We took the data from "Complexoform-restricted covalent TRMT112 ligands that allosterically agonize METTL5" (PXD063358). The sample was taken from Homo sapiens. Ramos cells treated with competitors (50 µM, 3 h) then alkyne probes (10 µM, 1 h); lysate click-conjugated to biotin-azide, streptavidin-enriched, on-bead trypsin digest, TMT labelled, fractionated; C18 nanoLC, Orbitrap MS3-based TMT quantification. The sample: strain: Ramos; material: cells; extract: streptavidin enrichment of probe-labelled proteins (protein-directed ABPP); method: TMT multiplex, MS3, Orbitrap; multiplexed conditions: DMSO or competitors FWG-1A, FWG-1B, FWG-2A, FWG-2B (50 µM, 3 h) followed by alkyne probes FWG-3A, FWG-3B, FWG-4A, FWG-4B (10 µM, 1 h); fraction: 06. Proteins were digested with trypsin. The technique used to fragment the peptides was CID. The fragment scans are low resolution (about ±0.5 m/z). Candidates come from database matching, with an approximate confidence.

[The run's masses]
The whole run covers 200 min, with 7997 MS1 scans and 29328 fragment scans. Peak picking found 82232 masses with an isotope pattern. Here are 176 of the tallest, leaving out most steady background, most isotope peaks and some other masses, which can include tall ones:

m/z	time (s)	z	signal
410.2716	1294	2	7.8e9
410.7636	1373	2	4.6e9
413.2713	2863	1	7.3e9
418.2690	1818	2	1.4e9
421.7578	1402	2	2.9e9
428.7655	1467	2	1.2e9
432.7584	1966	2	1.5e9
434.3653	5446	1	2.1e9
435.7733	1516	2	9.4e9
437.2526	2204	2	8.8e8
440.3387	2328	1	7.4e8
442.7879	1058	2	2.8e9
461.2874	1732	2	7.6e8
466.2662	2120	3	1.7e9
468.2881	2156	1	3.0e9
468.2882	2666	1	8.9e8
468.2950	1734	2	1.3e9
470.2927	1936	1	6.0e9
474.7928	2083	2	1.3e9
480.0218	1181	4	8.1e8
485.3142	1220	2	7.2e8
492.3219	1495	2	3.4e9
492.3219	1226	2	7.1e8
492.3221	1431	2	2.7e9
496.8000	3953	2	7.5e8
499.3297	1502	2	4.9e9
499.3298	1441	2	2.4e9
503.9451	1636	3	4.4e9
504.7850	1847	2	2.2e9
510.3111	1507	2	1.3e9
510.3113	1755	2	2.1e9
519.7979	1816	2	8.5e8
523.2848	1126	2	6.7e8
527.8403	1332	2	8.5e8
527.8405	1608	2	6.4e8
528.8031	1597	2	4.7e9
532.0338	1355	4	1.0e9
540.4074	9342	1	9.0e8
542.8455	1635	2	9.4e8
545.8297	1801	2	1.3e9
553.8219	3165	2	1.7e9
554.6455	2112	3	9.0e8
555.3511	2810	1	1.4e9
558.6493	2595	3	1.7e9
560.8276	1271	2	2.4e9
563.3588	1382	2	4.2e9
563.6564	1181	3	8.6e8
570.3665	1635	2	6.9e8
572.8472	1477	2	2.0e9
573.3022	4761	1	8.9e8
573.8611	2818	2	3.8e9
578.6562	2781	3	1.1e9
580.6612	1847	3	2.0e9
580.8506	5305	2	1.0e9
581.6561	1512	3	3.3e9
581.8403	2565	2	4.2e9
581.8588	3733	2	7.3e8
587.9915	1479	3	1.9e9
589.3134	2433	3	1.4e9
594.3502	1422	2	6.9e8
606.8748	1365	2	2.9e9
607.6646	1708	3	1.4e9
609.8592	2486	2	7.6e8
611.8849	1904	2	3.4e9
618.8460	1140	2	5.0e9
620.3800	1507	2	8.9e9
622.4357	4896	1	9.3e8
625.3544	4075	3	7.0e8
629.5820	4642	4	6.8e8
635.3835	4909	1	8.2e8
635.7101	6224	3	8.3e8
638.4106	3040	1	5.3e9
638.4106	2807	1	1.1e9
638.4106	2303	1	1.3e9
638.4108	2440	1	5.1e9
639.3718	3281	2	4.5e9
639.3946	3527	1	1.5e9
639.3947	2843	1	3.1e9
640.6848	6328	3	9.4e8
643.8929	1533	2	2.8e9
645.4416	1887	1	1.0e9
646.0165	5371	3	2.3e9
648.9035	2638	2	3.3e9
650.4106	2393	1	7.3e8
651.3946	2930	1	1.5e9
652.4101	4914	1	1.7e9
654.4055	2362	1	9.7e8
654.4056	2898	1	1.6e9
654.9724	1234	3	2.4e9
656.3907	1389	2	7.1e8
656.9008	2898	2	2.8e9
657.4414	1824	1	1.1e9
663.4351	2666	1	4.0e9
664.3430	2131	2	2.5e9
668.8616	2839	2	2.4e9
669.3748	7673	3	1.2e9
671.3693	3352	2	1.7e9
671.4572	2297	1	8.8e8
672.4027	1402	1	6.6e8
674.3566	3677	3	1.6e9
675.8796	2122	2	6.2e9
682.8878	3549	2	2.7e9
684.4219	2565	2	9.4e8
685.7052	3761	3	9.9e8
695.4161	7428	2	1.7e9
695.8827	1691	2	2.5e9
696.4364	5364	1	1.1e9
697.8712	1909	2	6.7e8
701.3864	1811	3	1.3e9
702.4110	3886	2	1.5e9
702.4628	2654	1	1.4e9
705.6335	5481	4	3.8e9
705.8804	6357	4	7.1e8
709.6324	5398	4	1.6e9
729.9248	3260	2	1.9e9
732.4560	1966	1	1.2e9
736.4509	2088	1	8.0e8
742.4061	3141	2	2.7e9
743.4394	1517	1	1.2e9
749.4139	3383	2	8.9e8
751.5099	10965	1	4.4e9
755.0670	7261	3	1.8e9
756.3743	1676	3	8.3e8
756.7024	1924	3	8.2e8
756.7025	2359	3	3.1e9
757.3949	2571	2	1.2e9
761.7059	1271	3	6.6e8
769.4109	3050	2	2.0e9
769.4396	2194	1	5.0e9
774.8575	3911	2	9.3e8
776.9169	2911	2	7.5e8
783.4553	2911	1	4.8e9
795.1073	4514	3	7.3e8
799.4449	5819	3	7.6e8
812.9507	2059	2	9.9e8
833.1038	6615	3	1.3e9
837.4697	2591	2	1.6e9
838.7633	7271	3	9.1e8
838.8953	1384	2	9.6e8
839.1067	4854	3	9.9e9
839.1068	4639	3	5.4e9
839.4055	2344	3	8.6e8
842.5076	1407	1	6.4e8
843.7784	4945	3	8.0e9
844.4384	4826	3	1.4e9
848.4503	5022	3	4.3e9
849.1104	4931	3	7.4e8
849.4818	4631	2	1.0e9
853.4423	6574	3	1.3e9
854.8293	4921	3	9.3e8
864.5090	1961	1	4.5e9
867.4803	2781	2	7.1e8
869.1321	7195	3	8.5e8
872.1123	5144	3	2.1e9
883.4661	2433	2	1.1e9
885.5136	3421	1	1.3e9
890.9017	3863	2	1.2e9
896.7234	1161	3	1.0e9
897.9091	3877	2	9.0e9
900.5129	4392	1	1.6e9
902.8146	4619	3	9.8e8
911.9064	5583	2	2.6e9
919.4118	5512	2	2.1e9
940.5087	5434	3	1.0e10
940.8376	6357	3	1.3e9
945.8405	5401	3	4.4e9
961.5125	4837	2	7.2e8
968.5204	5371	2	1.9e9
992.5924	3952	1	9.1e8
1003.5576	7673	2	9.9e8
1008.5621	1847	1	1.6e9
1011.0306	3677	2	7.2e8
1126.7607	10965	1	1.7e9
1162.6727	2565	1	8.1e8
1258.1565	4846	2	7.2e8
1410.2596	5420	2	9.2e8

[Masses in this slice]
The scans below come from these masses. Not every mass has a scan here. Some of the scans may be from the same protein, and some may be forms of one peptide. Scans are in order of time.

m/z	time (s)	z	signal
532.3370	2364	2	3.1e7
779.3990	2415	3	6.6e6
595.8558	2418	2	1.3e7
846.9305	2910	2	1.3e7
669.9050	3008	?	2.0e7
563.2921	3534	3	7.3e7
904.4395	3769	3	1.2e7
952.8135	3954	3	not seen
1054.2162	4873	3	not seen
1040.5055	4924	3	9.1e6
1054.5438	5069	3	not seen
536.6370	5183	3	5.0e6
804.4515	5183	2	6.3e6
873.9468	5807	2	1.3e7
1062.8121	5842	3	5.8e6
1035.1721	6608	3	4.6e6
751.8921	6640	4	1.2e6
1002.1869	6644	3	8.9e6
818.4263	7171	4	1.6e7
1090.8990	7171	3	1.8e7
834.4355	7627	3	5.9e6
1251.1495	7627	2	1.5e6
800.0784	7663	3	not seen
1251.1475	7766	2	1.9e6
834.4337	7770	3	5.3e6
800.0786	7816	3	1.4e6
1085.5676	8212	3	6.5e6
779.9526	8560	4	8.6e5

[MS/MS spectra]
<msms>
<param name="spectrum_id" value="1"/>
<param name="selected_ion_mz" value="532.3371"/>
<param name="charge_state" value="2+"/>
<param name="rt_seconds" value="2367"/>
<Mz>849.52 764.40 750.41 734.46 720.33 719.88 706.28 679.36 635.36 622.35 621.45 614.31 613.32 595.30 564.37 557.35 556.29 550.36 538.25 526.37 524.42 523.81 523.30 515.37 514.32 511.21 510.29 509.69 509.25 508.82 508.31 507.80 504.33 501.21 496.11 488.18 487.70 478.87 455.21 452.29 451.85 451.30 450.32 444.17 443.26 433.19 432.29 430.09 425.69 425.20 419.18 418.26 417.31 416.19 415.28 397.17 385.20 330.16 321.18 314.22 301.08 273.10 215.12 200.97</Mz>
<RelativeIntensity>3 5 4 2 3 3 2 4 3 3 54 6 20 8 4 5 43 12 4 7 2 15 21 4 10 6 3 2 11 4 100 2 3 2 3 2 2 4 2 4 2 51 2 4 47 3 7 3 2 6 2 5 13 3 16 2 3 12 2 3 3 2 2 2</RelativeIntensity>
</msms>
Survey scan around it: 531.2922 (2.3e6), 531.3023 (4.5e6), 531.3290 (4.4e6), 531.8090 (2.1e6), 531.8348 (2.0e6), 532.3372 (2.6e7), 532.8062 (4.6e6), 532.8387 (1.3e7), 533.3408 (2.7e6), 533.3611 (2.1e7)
Best candidate: ITDIIGK(+304.21)
Chance of being right: 0.95
Peak identities: 451.30 y1, 508.31 y2, 621.45 y3, 849.52 y5, 215.12 b2, 330.16 b3, 443.26 b4, 556.29 b5, 613.32 b6, 538.25 b5-H2O, 595.30 b6-H2O, 415.28 a4, 523.30 p-H2O++, 444.17 b4 isotope, 557.35 b5 isotope, 614.31 b6 isotope, 622.35 y3 isotope

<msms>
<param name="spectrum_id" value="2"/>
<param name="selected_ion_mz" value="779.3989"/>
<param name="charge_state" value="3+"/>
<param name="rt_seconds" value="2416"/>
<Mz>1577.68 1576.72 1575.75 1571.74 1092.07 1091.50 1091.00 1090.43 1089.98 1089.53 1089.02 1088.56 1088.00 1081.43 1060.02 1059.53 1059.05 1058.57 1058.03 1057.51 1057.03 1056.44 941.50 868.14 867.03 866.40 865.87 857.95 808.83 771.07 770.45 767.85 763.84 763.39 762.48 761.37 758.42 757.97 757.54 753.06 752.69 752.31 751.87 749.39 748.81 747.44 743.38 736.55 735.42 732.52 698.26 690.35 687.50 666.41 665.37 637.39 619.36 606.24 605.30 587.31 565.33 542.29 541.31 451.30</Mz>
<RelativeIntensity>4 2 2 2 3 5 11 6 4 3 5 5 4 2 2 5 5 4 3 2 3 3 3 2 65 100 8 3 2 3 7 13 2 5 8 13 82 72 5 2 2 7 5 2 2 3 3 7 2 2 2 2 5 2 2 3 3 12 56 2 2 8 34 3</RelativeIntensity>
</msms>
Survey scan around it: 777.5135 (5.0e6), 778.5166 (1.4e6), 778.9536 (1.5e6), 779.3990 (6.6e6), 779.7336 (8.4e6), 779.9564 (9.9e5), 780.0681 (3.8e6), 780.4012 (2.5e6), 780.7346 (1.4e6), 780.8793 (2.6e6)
Best candidate: (+304.21)-TC(+57.02)VFEK(+304.21)ENDPSVM(+15.99)R
Chance of being right: 0.99
Peak identities: 605.30 y5, 665.37 b3, 941.50 b5, 687.50 b6++, 751.87 b7++, 866.40 b9++, 637.39 a3, 606.24 y5 isotope

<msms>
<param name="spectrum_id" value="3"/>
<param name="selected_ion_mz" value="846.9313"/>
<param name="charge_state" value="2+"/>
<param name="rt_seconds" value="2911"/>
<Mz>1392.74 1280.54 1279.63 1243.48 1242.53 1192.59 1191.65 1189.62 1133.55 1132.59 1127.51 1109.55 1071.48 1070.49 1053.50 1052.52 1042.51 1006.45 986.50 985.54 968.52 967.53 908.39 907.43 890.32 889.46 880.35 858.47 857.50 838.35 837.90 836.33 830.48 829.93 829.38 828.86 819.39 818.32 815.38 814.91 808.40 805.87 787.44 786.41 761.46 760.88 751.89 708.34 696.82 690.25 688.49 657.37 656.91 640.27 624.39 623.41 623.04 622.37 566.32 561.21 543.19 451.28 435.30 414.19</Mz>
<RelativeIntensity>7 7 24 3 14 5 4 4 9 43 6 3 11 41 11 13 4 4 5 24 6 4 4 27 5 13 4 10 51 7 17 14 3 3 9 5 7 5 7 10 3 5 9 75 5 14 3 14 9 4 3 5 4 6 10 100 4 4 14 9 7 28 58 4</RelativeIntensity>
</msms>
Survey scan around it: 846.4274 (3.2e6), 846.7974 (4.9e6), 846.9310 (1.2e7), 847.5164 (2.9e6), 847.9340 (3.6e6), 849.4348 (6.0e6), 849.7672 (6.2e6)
Best candidate: TAQIM(+15.99)FQAYGDK(+304.21)
Chance of being right: 0.99
Peak identities: 451.28 y1, 566.32 y2, 623.41 y3, 786.41 y4, 857.50 y5, 985.54 y6, 1132.59 y7, 1279.63 y8, 640.27 y8++, 1392.74 y9, 696.82 y9++, 760.88 y10++, 414.19 b4, 561.21 b5, 708.34 b6, 836.33 b7, 907.43 b8, 1070.49 b9, 1127.51 b10, 1242.53 b11, 967.53 y6-H2O, 968.52 y6-NH3, 543.19 b5-H2O, 690.25 b6-H2O, 818.32 b7-H2O, 819.39 b7-NH3, 889.46 b8-H2O, 1052.52 b9-H2O, 1109.55 b10-H2O, 808.40 a7, 1042.51 a9, 837.90 p-H2O++, 624.39 y3 isotope, 787.44 y4 isotope, 858.47 y5 isotope, 908.39 b8 isotope, 986.50 y6 isotope, 1071.48 b9 isotope, 1133.55 y7 isotope, 1243.48 b11 isotope, 1280.54 y8 isotope

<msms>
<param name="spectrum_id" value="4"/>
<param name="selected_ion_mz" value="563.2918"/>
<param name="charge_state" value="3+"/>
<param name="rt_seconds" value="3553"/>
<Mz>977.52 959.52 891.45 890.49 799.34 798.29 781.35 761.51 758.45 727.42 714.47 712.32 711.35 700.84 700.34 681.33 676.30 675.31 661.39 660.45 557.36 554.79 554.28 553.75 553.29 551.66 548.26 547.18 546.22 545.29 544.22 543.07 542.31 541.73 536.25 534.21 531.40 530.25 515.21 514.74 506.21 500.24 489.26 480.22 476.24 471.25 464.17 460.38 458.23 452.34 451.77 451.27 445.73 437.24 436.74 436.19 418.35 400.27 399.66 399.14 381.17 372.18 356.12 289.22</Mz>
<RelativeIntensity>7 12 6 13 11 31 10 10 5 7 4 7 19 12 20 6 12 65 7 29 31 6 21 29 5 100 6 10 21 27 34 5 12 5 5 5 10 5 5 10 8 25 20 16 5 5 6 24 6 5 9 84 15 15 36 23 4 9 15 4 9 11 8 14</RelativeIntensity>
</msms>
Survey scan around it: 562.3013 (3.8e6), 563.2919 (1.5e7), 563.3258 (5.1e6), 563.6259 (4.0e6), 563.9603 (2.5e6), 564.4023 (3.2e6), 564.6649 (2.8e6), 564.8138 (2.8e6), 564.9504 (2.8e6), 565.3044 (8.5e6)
Best candidate: (+304.21)-LLETESFQM(+15.99)NR
Chance of being right: 0.99
Peak identities: 289.22 y2, 436.19 y3, 711.35 y5, 356.12 y5++, 798.29 y6, 399.66 y6++, 464.17 y7++, 514.74 y8++, 418.35 b1, 531.40 b2, 660.45 b3, 761.51 b4, 890.49 b5, 445.73 b5++, 977.52 b6, 489.26 b6++, 700.34 b9++, 781.35 y6-NH3, 436.74 b5-H2O++, 959.52 b6-H2O, 557.36 p-H2O+++, 661.39 b3 isotope, 712.32 y5 isotope, 799.34 y6 isotope, 891.45 b5 isotope

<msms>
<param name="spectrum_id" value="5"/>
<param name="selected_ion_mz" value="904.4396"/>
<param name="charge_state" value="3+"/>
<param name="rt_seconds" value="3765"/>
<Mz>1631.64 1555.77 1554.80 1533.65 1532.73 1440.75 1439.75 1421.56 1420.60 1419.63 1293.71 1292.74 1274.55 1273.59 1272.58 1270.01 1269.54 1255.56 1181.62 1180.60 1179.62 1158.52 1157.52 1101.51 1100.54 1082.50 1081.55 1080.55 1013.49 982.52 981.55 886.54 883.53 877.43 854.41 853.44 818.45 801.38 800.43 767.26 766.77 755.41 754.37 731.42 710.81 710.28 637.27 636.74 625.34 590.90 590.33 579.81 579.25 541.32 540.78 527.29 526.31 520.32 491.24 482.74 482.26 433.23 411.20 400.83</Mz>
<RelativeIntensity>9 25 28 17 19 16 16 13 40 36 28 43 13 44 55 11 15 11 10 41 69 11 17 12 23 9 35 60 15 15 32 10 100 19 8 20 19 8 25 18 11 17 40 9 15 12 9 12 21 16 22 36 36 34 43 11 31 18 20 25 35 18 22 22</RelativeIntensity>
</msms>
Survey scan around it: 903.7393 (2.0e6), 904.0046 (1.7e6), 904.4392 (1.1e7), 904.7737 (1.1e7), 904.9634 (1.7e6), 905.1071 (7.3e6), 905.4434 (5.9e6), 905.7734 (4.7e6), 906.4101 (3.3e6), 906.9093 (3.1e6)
Best candidate: (+304.21)-QSPNSYVVIM(+15.99)N(+0.98)GSC(+57.02)VEVDVHR
Chance of being right: 0.98
Peak identities: 411.20 y3, 526.31 y4, 625.34 y5, 754.37 y6, 853.44 y7, 1013.49 y8, 1100.54 y9, 1157.52 y10, 579.25 y10++, 1272.58 y11, 636.74 y11++, 1419.63 y12, 710.28 y12++, 1532.73 y13, 767.26 y13++, 1631.64 y14, 433.23 b1, 520.32 b2, 731.42 b4, 818.45 b5, 981.55 b6, 1080.55 b7, 540.78 b7++, 1179.62 b8, 1292.74 b9, 1439.75 b10, 1554.80 b11, 1269.54 b20++, 1255.56 y11-NH3, 800.43 b5-H2O, 527.29 y4 isotope, 755.41 y6 isotope, 854.41 y7 isotope, 982.52 b6 isotope, 1081.55 b7 isotope, 1101.51 y9 isotope, 1158.52 y10 isotope, 1180.60 b8 isotope, 1273.59 y11 isotope, 1293.71 b9 isotope, 1420.60 y12 isotope, 1440.75 b10 isotope, 1533.65 y13 isotope, 1555.77 b11 isotope

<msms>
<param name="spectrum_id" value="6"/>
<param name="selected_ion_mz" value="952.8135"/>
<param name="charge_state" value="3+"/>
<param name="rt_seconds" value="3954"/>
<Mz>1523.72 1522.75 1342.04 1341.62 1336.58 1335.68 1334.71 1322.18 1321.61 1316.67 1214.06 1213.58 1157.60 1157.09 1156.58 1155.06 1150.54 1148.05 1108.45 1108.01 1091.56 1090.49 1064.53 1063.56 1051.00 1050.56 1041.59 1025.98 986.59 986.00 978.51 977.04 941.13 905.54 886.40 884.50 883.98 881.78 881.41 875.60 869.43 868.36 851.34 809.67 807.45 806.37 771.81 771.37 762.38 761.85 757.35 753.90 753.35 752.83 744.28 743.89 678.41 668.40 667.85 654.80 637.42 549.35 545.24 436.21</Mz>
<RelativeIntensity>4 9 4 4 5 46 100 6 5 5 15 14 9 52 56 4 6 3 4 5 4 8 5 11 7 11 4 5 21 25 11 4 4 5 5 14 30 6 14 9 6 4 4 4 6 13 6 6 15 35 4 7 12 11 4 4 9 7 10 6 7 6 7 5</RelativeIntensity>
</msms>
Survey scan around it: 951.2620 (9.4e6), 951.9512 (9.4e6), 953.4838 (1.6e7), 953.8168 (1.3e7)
Best candidate: ITSENPDEGFK(+304.21)PSSGTVQELNFR
Chance of being right: 0.99
Peak identities: 436.21 y3, 549.35 y4, 678.41 y5, 806.37 y6, 905.54 y7, 1063.56 y9, 1150.54 y10, 1334.71 y12, 667.85 y12++, 883.98 y13++, 986.00 y15++, 1050.56 y16++, 1108.01 y17++, 1156.58 y18++, 1214.06 y19++, 1321.61 y21++, 881.41 y21+++, 545.24 b5, 757.35 b7, 886.40 b8, 1090.49 b10, 1522.75 b11, 761.85 b11++, 1025.98 b17++, 1341.62 b22++, 1316.67 y12-H2O, 1041.59 y16-H2O++, 868.36 b8-H2O, 869.43 b8-NH3, 752.83 b11-H2O++, 807.45 y6 isotope, 1064.53 y9 isotope, 1091.56 b10 isotope, 1335.68 y12 isotope, 1523.72 b11 isotope

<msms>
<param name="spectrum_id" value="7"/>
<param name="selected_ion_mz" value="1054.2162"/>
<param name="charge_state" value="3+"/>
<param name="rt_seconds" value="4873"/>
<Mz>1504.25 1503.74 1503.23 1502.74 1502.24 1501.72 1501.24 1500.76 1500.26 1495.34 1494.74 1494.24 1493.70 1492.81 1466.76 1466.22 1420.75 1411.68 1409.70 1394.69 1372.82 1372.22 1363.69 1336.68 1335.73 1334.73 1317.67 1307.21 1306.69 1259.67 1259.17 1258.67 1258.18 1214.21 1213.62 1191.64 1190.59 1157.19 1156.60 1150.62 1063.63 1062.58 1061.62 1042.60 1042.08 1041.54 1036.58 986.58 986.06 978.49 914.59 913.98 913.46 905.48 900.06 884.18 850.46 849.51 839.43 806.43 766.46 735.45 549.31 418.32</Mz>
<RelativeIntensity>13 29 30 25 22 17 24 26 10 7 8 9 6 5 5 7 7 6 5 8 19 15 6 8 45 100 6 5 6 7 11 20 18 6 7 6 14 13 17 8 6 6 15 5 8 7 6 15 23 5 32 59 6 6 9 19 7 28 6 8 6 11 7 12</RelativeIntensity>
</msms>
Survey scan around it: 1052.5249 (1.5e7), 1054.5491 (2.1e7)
Compared with scan 6, this peptide measures about 304.21 Da heavier. Recurring here: that scan's y7, y9, y10, y12, y13++, y15++, y18++ and y19++. Shifted by that mass, divided by the ion's charge: that scan's b5 to 849.51, b7 to 1061.62, b8 to 1190.59, b10 to 1394.69, b11++ to 913.98.
Best candidate: (+304.21)-ITSENPDEGFK(+304.21)PSSGTVQELNFR
Chance of being right: 0.99
Peak identities: 549.31 y4, 806.43 y6, 905.48 y7, 1063.63 y9, 1150.62 y10, 1334.73 y12, 884.18 y13++, 986.06 y15++, 1156.60 y18++, 1213.62 y19++, 1372.22 y22++, 418.32 b1, 735.45 b4, 849.51 b5, 1061.62 b7, 1190.59 b8, 1394.69 b10, 913.98 b11++, 1306.69 b19++, 1494.24 b22++, 1317.67 y12-NH3, 850.46 b5 isotope, 1062.58 b7 isotope, 1191.64 b8 isotope, 1335.73 y12 isotope

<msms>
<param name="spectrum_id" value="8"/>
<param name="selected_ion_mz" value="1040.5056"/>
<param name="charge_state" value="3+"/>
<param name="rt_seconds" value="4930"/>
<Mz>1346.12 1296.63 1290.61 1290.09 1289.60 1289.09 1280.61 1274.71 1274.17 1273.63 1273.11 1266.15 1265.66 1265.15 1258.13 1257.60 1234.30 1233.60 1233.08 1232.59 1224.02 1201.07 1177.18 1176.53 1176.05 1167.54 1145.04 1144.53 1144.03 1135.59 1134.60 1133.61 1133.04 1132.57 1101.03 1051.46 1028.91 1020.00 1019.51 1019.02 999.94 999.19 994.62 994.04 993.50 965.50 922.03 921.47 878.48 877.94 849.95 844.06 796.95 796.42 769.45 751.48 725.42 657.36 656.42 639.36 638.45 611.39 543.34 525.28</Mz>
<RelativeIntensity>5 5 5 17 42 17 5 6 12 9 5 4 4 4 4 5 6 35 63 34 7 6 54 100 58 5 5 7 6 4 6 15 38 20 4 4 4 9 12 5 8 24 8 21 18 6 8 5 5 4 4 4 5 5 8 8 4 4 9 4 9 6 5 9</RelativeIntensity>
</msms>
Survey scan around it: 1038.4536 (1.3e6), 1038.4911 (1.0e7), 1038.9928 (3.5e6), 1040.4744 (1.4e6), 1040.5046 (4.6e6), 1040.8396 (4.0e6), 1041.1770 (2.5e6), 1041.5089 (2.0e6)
Best candidate: LSDGGLLLSYDGSSYTTYM(+15.99)K(+304.21)EEVDR
Chance of being right: 0.90
Peak identities: 921.47 y12++, 993.50 y14++, 1132.57 y16++, 1176.53 y17++, 1233.08 y18++, 1289.60 y19++, 543.34 b6, 656.42 b7, 769.45 b8, 1019.51 b10, 525.28 b6-H2O, 638.45 b7-H2O, 751.48 b8-H2O, 639.36 b7-H2O isotope, 657.36 b7 isotope

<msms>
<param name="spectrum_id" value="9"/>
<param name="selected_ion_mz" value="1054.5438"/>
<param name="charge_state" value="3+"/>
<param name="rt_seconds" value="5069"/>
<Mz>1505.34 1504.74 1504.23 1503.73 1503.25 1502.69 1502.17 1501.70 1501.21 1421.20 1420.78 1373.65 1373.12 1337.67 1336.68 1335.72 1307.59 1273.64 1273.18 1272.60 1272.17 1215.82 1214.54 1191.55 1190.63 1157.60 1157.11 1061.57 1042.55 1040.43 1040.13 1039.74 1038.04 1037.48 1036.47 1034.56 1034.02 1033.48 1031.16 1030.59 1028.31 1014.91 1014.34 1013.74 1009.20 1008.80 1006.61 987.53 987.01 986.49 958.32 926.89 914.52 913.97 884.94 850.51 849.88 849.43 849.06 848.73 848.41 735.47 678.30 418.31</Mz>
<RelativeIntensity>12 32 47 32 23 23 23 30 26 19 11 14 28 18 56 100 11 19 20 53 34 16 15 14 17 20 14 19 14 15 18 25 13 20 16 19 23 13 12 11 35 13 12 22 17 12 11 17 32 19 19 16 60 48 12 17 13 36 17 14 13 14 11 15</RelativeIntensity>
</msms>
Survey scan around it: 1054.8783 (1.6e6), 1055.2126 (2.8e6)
Compared with scan 7, this peptide measures about 0.98 Da heavier. The peaks in common include scan 7's b1, b4, b5, b7, b8 and b11++.
Best candidate: (+304.21)-ITSENPDEGFK(+304.21)PSSGTVQ(+0.98)ELNFR
Chance of being right: 0.60
Peak identities: 678.30 y5, 1335.72 y12, 884.94 y13++, 958.32 y14++, 987.01 y15++, 1157.11 y18++, 1214.54 y19++, 1373.12 y22++, 418.31 b1, 735.47 b4, 849.43 b5, 1061.57 b7, 1190.63 b8, 913.97 b11++, 1307.59 b19++, 1421.20 b21++, 1191.55 b8 isotope, 1336.68 y12 isotope

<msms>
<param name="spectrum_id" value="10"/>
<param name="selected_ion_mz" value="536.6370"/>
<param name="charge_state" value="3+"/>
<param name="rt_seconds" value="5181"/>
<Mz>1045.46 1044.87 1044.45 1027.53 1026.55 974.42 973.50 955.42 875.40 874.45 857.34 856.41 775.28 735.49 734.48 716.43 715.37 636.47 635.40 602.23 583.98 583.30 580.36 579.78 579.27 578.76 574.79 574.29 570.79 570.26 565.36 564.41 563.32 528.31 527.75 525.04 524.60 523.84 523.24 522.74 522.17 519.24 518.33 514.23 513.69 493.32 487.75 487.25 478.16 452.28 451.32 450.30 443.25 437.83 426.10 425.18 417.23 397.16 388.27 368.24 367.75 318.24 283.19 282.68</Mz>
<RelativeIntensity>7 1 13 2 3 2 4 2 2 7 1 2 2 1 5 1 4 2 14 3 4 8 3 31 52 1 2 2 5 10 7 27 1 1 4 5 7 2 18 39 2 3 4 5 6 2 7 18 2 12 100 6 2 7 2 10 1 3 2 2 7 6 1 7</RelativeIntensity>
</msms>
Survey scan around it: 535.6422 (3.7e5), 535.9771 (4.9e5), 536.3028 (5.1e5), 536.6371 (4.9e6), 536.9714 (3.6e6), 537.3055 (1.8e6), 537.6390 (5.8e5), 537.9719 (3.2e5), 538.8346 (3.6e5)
Best candidate: EEAISNMVVALK(+304.21)
Chance of being right: 0.99
Peak identities: 451.32 y1, 564.41 y2, 282.68 y2++, 635.40 y3, 318.24 y3++, 734.48 y4, 367.75 y4++, 583.30 y8++, 443.25 b4, 775.28 b7, 388.27 b7++, 874.45 b8, 437.83 b8++, 973.50 b9, 487.25 b9++, 1044.45 b10, 522.74 b10++, 579.27 b11++, 425.18 b4-H2O, 570.26 b11-H2O++, 426.10 b4-H2O isotope, 452.28 y1 isotope, 565.36 y2 isotope, 636.47 y3 isotope, 735.49 y4 isotope, 875.40 b8 isotope, 974.42 b9 isotope

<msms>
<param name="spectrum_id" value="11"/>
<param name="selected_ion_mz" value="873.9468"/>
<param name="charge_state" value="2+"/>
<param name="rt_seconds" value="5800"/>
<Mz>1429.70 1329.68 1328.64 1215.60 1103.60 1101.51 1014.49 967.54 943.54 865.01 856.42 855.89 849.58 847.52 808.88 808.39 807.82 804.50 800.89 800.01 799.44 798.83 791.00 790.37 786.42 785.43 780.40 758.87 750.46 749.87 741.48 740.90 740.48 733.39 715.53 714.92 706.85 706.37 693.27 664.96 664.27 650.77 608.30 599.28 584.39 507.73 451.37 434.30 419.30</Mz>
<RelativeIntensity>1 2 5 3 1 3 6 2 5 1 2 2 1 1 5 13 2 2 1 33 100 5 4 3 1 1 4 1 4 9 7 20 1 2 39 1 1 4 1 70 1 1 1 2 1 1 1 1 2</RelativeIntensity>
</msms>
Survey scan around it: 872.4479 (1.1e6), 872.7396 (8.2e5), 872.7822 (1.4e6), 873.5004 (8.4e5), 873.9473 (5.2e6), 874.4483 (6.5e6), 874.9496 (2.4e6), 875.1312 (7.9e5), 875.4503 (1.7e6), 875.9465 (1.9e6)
Best candidate: (+304.21)-EM(+15.99)AQYASNITSVL
Chance of being right: 0.90
Peak identities: 419.30 y4, 780.40 b4, 943.54 b5, 1014.49 b6, 1101.51 b7, 1215.60 b8, 1328.64 b9, 1429.70 b10, 1329.68 b9 isotope

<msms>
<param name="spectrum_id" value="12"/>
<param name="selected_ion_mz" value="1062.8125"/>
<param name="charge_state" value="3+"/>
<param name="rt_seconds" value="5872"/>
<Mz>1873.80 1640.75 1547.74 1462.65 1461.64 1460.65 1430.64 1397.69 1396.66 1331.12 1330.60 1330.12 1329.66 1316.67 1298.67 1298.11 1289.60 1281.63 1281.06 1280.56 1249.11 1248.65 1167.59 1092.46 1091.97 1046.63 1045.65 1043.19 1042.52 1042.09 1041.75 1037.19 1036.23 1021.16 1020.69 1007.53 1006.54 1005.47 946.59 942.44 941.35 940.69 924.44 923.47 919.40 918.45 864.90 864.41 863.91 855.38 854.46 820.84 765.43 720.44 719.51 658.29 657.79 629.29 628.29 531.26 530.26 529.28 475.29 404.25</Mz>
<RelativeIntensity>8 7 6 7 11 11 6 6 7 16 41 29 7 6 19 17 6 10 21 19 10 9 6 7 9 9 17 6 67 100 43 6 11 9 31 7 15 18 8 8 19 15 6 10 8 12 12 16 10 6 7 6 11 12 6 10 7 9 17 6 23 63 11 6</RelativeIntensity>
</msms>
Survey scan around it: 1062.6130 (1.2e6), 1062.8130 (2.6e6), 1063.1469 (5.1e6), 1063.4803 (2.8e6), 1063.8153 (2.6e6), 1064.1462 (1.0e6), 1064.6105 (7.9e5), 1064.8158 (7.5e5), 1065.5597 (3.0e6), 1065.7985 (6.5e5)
Best candidate: (+304.21)-M(+15.99)M(+15.99)YGVSPWGDSPIDFEDSAHVPC(+57.02)PR
Chance of being right: 0.90
Peak identities: 529.28 y4, 628.29 y5, 765.43 y6, 923.47 y8, 1167.59 y10, 658.29 y11++, 820.84 y14++, 863.91 y15++, 1042.52 y18++, 1091.97 y19++, 918.45 b5, 1005.47 b6, 1460.65 b10, 1547.74 b11, 1280.56 b20++, 1329.66 b21++, 530.26 y4 isotope, 629.29 y5 isotope, 919.40 b5 isotope, 924.44 y8 isotope, 1461.64 b10 isotope

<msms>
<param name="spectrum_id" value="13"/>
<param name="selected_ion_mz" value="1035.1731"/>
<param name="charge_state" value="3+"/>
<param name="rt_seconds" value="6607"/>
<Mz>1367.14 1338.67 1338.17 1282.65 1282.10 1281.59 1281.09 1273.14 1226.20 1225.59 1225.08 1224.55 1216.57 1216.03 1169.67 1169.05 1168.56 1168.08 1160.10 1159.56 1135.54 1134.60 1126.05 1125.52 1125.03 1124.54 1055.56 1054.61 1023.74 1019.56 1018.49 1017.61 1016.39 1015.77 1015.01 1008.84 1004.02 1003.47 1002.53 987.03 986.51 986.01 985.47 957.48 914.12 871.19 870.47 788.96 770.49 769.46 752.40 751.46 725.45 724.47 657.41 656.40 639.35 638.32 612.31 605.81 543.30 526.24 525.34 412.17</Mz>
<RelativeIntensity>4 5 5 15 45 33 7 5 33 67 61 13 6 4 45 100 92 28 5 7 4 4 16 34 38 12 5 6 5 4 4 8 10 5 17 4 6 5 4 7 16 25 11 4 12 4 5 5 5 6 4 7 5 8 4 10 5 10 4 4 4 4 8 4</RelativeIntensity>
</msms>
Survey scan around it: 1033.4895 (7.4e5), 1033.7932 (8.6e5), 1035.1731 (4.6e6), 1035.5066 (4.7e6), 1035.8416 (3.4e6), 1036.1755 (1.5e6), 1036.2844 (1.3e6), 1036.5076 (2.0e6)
Relative to scan 8, the neutral mass is about 16.00 Da lighter. Shared peaks include scan 8's b6, b7, b8 and b10. Shifted by that mass, divided by the ion's charge: that scan's y14++ to 985.47, y16++ to 1124.54, y17++ to 1168.08, y19++ to 1281.59.
Best candidate: LSDGGLLLSYDGSSYTTYMK(+304.21)EEVDR
Chance of being right: 0.90
Peak identities: 605.81 y7++, 985.47 y14++, 1124.54 y16++, 1168.08 y17++, 1224.55 y18++, 1281.59 y19++, 543.30 b6, 656.40 b7, 769.46 b8, 1019.56 b10, 1134.60 b11, 412.17 b5-H2O, 525.34 b6-H2O, 751.46 b8-H2O, 638.32 b7-H2O or y13+++, 526.24 b6-H2O isotope, 657.41 b7 isotope, 752.40 b8-H2O isotope

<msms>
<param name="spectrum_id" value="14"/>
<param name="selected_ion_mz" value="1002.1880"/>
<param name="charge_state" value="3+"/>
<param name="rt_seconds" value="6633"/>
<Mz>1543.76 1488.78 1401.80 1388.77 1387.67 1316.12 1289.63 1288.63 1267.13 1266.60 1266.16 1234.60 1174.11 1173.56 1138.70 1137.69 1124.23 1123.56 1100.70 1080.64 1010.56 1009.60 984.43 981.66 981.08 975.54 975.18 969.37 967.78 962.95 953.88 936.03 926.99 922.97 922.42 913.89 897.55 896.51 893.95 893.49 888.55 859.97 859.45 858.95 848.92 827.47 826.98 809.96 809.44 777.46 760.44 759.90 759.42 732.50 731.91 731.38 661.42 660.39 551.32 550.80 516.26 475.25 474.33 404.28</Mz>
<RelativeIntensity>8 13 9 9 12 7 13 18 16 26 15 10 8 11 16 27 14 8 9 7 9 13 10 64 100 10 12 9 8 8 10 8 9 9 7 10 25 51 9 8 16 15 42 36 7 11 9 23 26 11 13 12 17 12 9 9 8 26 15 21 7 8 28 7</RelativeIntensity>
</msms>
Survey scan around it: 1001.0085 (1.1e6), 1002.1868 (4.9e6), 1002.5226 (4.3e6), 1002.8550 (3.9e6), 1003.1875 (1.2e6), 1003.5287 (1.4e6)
Best candidate: (+304.21)-VQAERPDTM(+15.99)LGVVC(+47.98)GALHVADVSLR
Chance of being right: 0.90
Peak identities: 474.33 y4, 660.39 y6, 759.42 y7, 896.51 y8, 1009.60 y9, 1080.64 y10, 1137.69 y11, 1288.63 y12, 1387.67 y13, 1543.76 y15, 404.28 b1, 732.50 b4, 888.55 b5, 1100.70 b7, 550.80 b7++, 731.38 b10++, 759.90 b11++, 809.44 b12++, 859.45 b13++, 962.95 b15++, 1123.56 b18++, 1266.60 b21++, 1316.12 b22++, 893.49 y17-H2O++, 475.25 y4 isotope, 661.42 y6 isotope, 897.55 y8 isotope, 1138.70 y11 isotope, 1289.63 y12 isotope, 1388.77 y13 isotope

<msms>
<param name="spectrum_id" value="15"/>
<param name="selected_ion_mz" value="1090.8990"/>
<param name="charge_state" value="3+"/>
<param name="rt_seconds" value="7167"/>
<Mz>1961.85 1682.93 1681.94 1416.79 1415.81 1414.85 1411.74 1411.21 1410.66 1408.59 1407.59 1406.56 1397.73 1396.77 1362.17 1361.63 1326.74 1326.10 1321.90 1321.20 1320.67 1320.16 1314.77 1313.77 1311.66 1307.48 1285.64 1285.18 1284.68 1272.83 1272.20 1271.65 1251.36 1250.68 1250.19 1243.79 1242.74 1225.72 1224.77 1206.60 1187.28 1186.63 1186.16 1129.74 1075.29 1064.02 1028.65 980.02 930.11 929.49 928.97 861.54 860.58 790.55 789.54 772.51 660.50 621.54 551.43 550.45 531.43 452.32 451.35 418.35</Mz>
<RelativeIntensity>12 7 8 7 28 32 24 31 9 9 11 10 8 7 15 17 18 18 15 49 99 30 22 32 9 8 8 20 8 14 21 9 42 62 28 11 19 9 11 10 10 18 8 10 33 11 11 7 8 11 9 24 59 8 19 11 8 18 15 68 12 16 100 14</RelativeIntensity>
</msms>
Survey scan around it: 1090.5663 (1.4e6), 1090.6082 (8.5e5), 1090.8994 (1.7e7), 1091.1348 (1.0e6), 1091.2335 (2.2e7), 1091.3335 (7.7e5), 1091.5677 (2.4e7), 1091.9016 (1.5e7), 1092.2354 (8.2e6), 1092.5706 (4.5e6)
Best candidate: (+304.21)-IIEEAPATIATPAVFEHM(+15.99)EQC(+47.98)AVK(+304.21)
Chance of being right: 0.90
Peak identities: 451.35 y1, 550.45 y2, 621.54 y3, 772.51 y4, 928.97 y13++, 418.35 b1, 531.43 b2, 660.50 b3, 789.54 b4, 860.58 b5, 1028.65 b7, 1129.74 b8, 1242.74 b9, 1414.85 b11, 1681.94 b14, 1186.16 b19++, 1250.19 b20++, 1326.10 b21++, 1410.66 b23++, 1224.77 b9-H2O, 1396.77 b11-H2O, 1313.77 b10 or y8, 1361.63 b22++ or y22-H2O++, 452.32 y1 isotope, 551.43 y2 isotope, 790.55 b4 isotope, 861.54 b5 isotope, 1225.72 b9-H2O isotope, 1243.79 b9 isotope, 1415.81 b11 isotope, 1682.93 b14 isotope

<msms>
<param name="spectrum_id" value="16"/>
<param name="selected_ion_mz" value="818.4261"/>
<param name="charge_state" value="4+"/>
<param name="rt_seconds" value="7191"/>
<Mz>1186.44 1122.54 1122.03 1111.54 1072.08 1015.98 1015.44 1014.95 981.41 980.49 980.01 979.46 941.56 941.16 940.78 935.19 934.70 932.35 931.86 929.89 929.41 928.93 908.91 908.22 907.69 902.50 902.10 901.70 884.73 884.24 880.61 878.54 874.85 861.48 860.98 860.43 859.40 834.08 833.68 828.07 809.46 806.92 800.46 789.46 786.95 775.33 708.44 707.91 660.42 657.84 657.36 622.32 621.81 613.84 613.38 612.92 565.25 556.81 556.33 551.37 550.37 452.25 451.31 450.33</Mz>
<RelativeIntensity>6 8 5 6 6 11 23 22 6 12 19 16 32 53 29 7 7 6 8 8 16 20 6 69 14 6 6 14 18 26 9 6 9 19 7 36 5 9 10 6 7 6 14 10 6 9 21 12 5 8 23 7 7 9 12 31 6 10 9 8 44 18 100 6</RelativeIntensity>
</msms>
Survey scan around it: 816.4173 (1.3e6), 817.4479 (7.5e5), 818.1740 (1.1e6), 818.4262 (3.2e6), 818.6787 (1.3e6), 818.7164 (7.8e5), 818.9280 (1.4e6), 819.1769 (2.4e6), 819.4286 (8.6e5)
Same neutral mass as scan 15, at another charge and at about the same time. Recurring here: that scan's b3, b4, b5, y1, y2 and y13++.
Best candidate: (+304.21)-IIEEAPATIATPAVFEHM(+15.99)EQC(+47.98)AVK(+304.21)
Chance of being right: 0.65
Peak identities: 451.31 y1, 550.37 y2, 880.61 y12++, 928.93 y13++, 1015.44 y15++, 660.42 b3, 789.46 b4, 860.43 b5, 1111.54 b8-H2O, 657.36 y8++ or b10++, 979.46 y14++ or b16++, 452.25 y1 isotope, 551.37 y2 isotope

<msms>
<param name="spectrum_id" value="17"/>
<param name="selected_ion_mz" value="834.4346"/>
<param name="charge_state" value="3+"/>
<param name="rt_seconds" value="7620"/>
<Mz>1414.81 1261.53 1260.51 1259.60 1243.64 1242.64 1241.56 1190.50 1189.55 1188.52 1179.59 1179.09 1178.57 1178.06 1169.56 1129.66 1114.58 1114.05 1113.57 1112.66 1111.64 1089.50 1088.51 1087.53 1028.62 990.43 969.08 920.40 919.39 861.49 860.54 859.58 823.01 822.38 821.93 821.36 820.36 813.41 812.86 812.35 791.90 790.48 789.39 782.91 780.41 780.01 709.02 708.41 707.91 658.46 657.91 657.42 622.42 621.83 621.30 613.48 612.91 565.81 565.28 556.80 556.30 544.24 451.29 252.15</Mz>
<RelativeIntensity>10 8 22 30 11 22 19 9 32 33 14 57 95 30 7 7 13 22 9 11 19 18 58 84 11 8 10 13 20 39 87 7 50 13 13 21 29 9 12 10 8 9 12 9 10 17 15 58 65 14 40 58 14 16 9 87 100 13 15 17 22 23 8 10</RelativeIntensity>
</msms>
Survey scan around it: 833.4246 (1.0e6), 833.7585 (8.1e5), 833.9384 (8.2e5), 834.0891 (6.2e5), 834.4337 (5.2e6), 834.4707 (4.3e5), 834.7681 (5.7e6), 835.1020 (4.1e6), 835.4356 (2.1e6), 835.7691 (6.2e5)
Against scan 15, this peptide measures about 769.39 Da lighter. The peaks in common include that scan's b4, b5, b7, b8 and b11.
Best candidate: (+304.21)-IIEEAPATIATPAVFEHMEQ
Chance of being right: 0.99
Peak identities: 544.24 y4, 820.36 y6, 919.39 y7, 990.43 y8, 1087.53 y9, 1188.52 y10, 1259.60 y11, 789.39 b4, 860.54 b5, 1028.62 b7, 1129.66 b8, 657.42 b10++, 1414.81 b11, 707.91 b11++, 791.90 b13++, 1114.05 b18++, 1178.57 b19++, 451.29 y7-H2O++, 1241.56 y11-H2O, 621.30 y11-H2O++, 1111.64 b8-H2O, 1242.64 b9 or y11-NH3, 861.49 b5 isotope, 920.40 y7 isotope, 1088.51 y9 isotope, 1112.66 b8-H2O isotope, 1260.51 y11 isotope

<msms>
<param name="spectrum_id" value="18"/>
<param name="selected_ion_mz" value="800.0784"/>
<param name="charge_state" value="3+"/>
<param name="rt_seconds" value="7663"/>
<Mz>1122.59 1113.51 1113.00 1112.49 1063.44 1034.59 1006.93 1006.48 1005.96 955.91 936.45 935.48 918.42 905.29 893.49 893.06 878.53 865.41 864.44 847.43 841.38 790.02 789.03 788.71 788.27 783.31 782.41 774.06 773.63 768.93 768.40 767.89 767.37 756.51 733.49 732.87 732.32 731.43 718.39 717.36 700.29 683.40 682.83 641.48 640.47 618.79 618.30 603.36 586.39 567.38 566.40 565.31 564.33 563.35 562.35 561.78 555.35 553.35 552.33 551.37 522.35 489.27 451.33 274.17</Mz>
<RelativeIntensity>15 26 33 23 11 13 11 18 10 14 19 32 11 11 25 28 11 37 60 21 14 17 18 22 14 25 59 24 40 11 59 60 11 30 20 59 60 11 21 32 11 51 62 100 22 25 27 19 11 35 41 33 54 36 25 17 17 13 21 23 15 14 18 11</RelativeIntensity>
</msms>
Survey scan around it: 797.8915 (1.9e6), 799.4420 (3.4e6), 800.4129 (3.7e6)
Best candidate: (+304.21)-LLEAM(+15.99)DELEVAFNNTNVR
Chance of being right: 0.90
Peak identities: 274.17 y2, 489.27 y4, 603.36 y5, 717.36 y6, 864.44 y7, 935.48 y8, 1034.59 y9, 731.43 b4, 878.53 b5, 1122.59 b7, 682.83 b9++, 732.32 b10++, 767.89 b11++, 841.38 b12++, 1006.48 b15++, 1113.00 b17++, 586.39 y5-NH3, 700.29 y6-NH3, 847.43 y7-NH3, 918.42 y8-NH3, 865.41 y7 isotope, 936.45 y8 isotope

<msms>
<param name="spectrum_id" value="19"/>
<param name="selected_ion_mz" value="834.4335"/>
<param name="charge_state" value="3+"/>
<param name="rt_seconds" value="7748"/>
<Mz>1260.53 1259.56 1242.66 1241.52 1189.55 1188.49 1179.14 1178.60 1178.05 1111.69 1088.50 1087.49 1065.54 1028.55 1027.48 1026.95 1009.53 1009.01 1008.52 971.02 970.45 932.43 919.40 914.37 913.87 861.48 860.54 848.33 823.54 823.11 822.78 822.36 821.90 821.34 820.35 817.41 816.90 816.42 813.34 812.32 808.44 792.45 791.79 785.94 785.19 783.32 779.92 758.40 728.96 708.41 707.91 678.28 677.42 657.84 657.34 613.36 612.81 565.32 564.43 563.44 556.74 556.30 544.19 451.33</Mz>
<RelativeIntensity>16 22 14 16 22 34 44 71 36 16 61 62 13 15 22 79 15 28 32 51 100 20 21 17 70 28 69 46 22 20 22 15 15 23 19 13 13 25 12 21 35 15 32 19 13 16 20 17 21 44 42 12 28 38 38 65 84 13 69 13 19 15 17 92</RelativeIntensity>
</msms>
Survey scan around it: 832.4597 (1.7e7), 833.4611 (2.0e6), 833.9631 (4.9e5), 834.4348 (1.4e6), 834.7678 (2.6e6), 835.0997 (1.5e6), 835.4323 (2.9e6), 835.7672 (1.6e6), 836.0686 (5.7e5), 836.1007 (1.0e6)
Same precursor as scan 17, but 2 min later. The peaks in common include that scan's b13++, b19++, y4, y6, y7, y9, y10 and y11.
Best candidate: (+304.21)-IIEEAPATIATPAVFEHMEQ
Chance of being right: 0.90
Peak identities: 544.19 y4, 820.35 y6, 919.40 y7, 1087.49 y9, 1188.49 y10, 1259.56 y11, 821.34 y15++, 860.54 b5, 657.84 b10++, 707.91 b11++, 791.79 b13++, 1178.60 b19++, 1111.69 b8-H2O, 861.48 b5 isotope, 1189.55 y10 isotope, 1260.53 y11 isotope

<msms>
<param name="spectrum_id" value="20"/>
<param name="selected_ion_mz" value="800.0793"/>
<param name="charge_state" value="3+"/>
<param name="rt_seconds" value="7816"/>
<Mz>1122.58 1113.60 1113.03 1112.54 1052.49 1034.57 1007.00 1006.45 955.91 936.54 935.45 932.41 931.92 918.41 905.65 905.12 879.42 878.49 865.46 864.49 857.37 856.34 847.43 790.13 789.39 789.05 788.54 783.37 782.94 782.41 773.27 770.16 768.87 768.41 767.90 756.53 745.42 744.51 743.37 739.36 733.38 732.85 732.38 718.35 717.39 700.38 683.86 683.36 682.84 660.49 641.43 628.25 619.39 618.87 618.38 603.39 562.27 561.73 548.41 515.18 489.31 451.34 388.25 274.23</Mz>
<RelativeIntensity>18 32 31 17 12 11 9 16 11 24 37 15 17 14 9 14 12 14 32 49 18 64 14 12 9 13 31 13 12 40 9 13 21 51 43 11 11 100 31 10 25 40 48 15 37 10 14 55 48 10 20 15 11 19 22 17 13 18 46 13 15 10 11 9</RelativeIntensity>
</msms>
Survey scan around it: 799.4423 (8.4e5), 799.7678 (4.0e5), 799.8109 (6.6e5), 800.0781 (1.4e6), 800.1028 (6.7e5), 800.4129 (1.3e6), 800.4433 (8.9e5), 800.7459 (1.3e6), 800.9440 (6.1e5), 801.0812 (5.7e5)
Same precursor as scan 18, but 3 min later. Shared peaks include scan 18's b17++, y2, y4, y5, y6, y7, y8 and y9.
Best candidate: (+304.21)-LLEAM(+15.99)DELEVAFNNTNVR
Chance of being right: 0.90
Peak identities: 274.23 y2, 388.25 y3, 489.31 y4, 603.39 y5, 717.39 y6, 864.49 y7, 935.45 y8, 1034.57 y9, 660.49 b3, 878.49 b5, 1122.58 b7, 682.84 b9++, 732.38 b10++, 767.90 b11++, 1113.03 b17++, 700.38 y6-NH3, 847.43 y7-NH3, 918.41 y8-NH3, 718.35 y6 isotope, 865.46 y7 isotope, 936.54 y8 isotope

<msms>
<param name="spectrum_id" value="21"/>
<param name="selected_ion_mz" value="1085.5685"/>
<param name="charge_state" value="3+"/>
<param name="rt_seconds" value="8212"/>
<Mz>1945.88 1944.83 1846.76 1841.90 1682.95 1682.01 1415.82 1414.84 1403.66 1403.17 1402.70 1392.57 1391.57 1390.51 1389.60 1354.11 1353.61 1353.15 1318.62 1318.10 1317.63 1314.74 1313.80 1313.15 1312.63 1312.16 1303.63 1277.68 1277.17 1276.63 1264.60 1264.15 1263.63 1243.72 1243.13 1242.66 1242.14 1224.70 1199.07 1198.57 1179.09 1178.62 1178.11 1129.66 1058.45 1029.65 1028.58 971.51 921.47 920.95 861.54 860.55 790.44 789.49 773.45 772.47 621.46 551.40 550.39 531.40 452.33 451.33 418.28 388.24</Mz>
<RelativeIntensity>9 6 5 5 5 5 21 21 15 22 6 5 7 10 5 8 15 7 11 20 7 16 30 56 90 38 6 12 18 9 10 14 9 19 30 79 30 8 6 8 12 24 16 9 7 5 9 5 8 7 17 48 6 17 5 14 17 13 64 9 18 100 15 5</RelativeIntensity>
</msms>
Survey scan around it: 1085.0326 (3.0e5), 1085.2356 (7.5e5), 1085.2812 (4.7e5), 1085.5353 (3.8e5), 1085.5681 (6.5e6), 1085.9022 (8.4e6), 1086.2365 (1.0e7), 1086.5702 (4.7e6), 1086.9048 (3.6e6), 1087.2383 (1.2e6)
Against scan 15, the neutral mass is about 15.99 Da lighter. The peaks in common include scan 15's b7, b8, b11, b14, y1, y2, y3 and y4. Moved by the same mass, divided by the ion's charge: scan 15's b19++ to 1178.11, b20++ to 1242.14, b21++ to 1318.10, y13++ to 920.95.
Best candidate: (+304.21)-IIEEAPATIATPAVFEHMEQC(+47.98)AVK(+304.21)
Chance of being right: 0.90
Peak identities: 451.33 y1, 550.39 y2, 621.46 y3, 772.47 y4, 920.95 y13++, 971.51 y14++, 1198.57 y19++, 418.28 b1, 531.40 b2, 789.49 b4, 860.55 b5, 1028.58 b7, 1129.66 b8, 1414.84 b11, 1682.01 b14, 1178.11 b19++, 1242.14 b20++, 1318.10 b21++, 1353.15 b22++, 1403.17 b23++, 1224.70 b9-H2O or y20-H2O++, 452.33 y1 isotope, 551.40 y2 isotope, 773.45 y4 isotope, 790.44 b4 isotope, 861.54 b5 isotope, 1415.82 b11 isotope, 1682.95 b14 isotope

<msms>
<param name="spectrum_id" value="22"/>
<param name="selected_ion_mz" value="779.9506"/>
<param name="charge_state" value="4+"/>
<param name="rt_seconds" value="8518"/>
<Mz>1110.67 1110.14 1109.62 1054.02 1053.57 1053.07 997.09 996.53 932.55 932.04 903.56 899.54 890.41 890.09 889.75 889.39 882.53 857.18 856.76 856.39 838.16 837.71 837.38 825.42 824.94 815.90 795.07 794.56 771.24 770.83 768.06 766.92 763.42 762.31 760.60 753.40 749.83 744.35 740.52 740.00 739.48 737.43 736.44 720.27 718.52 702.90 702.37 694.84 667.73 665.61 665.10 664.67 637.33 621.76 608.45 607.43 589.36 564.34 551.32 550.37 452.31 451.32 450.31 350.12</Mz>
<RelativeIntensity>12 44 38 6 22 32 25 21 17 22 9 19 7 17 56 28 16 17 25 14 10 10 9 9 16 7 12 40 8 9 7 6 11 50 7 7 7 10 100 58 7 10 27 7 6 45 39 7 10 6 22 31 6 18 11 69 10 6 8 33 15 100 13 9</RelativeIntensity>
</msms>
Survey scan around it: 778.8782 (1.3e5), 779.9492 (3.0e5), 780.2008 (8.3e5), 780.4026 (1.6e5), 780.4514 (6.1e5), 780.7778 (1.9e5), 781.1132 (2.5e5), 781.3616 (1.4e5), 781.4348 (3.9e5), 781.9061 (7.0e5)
Best candidate: (+304.21)-GQVLPAHTLLNTVDVELIYEGVK(+304.21)
Chance of being right: 0.99
Peak identities: 451.32 y1, 550.37 y2, 607.43 y3, 736.44 y4, 899.54 y5, 450.31 y5++, 749.83 y17+++, 589.36 b3, 702.37 b4, 824.94 b13++, 932.04 b15++, 1053.07 b17++, 1110.14 b18++, 718.52 y4-H2O, 815.90 b13-H2O++, 882.53 b14++ or y5-NH3, 452.31 y1 isotope, 551.32 y2 isotope, 608.45 y3 isotope, 737.43 y4 isotope

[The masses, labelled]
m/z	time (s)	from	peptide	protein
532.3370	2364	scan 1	ITDIIGK(+304.21)	ACACA (or a close relative)
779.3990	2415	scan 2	(+304.21)-TC(+57.02)VFEK(+304.21)ENDPSVM(+15.99)R	ACACA
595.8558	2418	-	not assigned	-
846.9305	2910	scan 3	TAQIM(+15.99)FQAYGDK(+304.21)	ACACA
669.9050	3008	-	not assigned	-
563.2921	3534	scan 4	(+304.21)-LLETESFQM(+15.99)NR	ACACA
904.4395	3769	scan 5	(+304.21)-QSPNSYVVIM(+15.99)N(+0.98)GSC(+57.02)VEVDVHR	ACACA
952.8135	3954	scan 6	ITSENPDEGFK(+304.21)PSSGTVQELNFR	ACACA (or a close relative)
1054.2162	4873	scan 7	(+304.21)-ITSENPDEGFK(+304.21)PSSGTVQELNFR	ACACA (or a close relative)
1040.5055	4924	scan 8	LSDGGLLLSYDGSSYTTYM(+15.99)K(+304.21)EEVDR	ACACA
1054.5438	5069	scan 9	(+304.21)-ITSENPDEGFK(+304.21)PSSGTVQ(+0.98)ELNFR (uncertain)	ACACA (or a close relative), if the peptide is right
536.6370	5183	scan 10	EEAISNMVVALK(+304.21)	ACACA (or a close relative)
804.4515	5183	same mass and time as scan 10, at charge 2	EEAISNMVVALK(+304.21)	ACACA (or a close relative)
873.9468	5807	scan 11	(+304.21)-EM(+15.99)AQYASNITSVL	ACACA
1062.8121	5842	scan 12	(+304.21)-M(+15.99)M(+15.99)YGVSPWGDSPIDFEDSAHVPC(+57.02)PR	ACACA
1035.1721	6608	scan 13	LSDGGLLLSYDGSSYTTYMK(+304.21)EEVDR	ACACA
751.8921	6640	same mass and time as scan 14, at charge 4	(+304.21)-VQAERPDTM(+15.99)LGVVC(+47.98)GALHVADVSLR	ACACA
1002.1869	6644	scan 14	(+304.21)-VQAERPDTM(+15.99)LGVVC(+47.98)GALHVADVSLR	ACACA
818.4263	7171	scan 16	(+304.21)-IIEEAPATIATPAVFEHM(+15.99)EQC(+47.98)AVK(+304.21) (uncertain)	ACACA, if the peptide is right
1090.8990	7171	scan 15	(+304.21)-IIEEAPATIATPAVFEHM(+15.99)EQC(+47.98)AVK(+304.21)	ACACA
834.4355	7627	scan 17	(+304.21)-IIEEAPATIATPAVFEHMEQ	ACACA
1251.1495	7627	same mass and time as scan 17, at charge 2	(+304.21)-IIEEAPATIATPAVFEHMEQ	ACACA
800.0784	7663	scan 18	(+304.21)-LLEAM(+15.99)DELEVAFNNTNVR	ACACA
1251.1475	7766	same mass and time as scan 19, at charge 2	(+304.21)-IIEEAPATIATPAVFEHMEQ	ACACA
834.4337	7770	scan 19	(+304.21)-IIEEAPATIATPAVFEHMEQ	ACACA
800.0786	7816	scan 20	(+304.21)-LLEAM(+15.99)DELEVAFNNTNVR	ACACA
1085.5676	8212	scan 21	(+304.21)-IIEEAPATIATPAVFEHMEQC(+47.98)AVK(+304.21)	ACACA
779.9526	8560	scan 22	(+304.21)-GQVLPAHTLLNTVDVELIYEGVK(+304.21)	ACACA

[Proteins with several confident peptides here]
- Scans 1, 2, 3, 4, 5, 6, 7, 8, 10, 11, 12, 13, 14, 15, 17, 18, 19, 20, 21 and 22: 15 peptides of Acetyl-CoA carboxylase 1 (ACACA, Q13085). These scans cover residues 387-410, 478-502, 510-532, 568-579, 597-607, 621-645, 658-680, 688-733, 742-755, 921-933, 1450-1467, 1553-1564 and 1782-1788 of its 2346 residues. 3 of the peptides could also come from a close relative. Scans 9 and 16 may belong here too.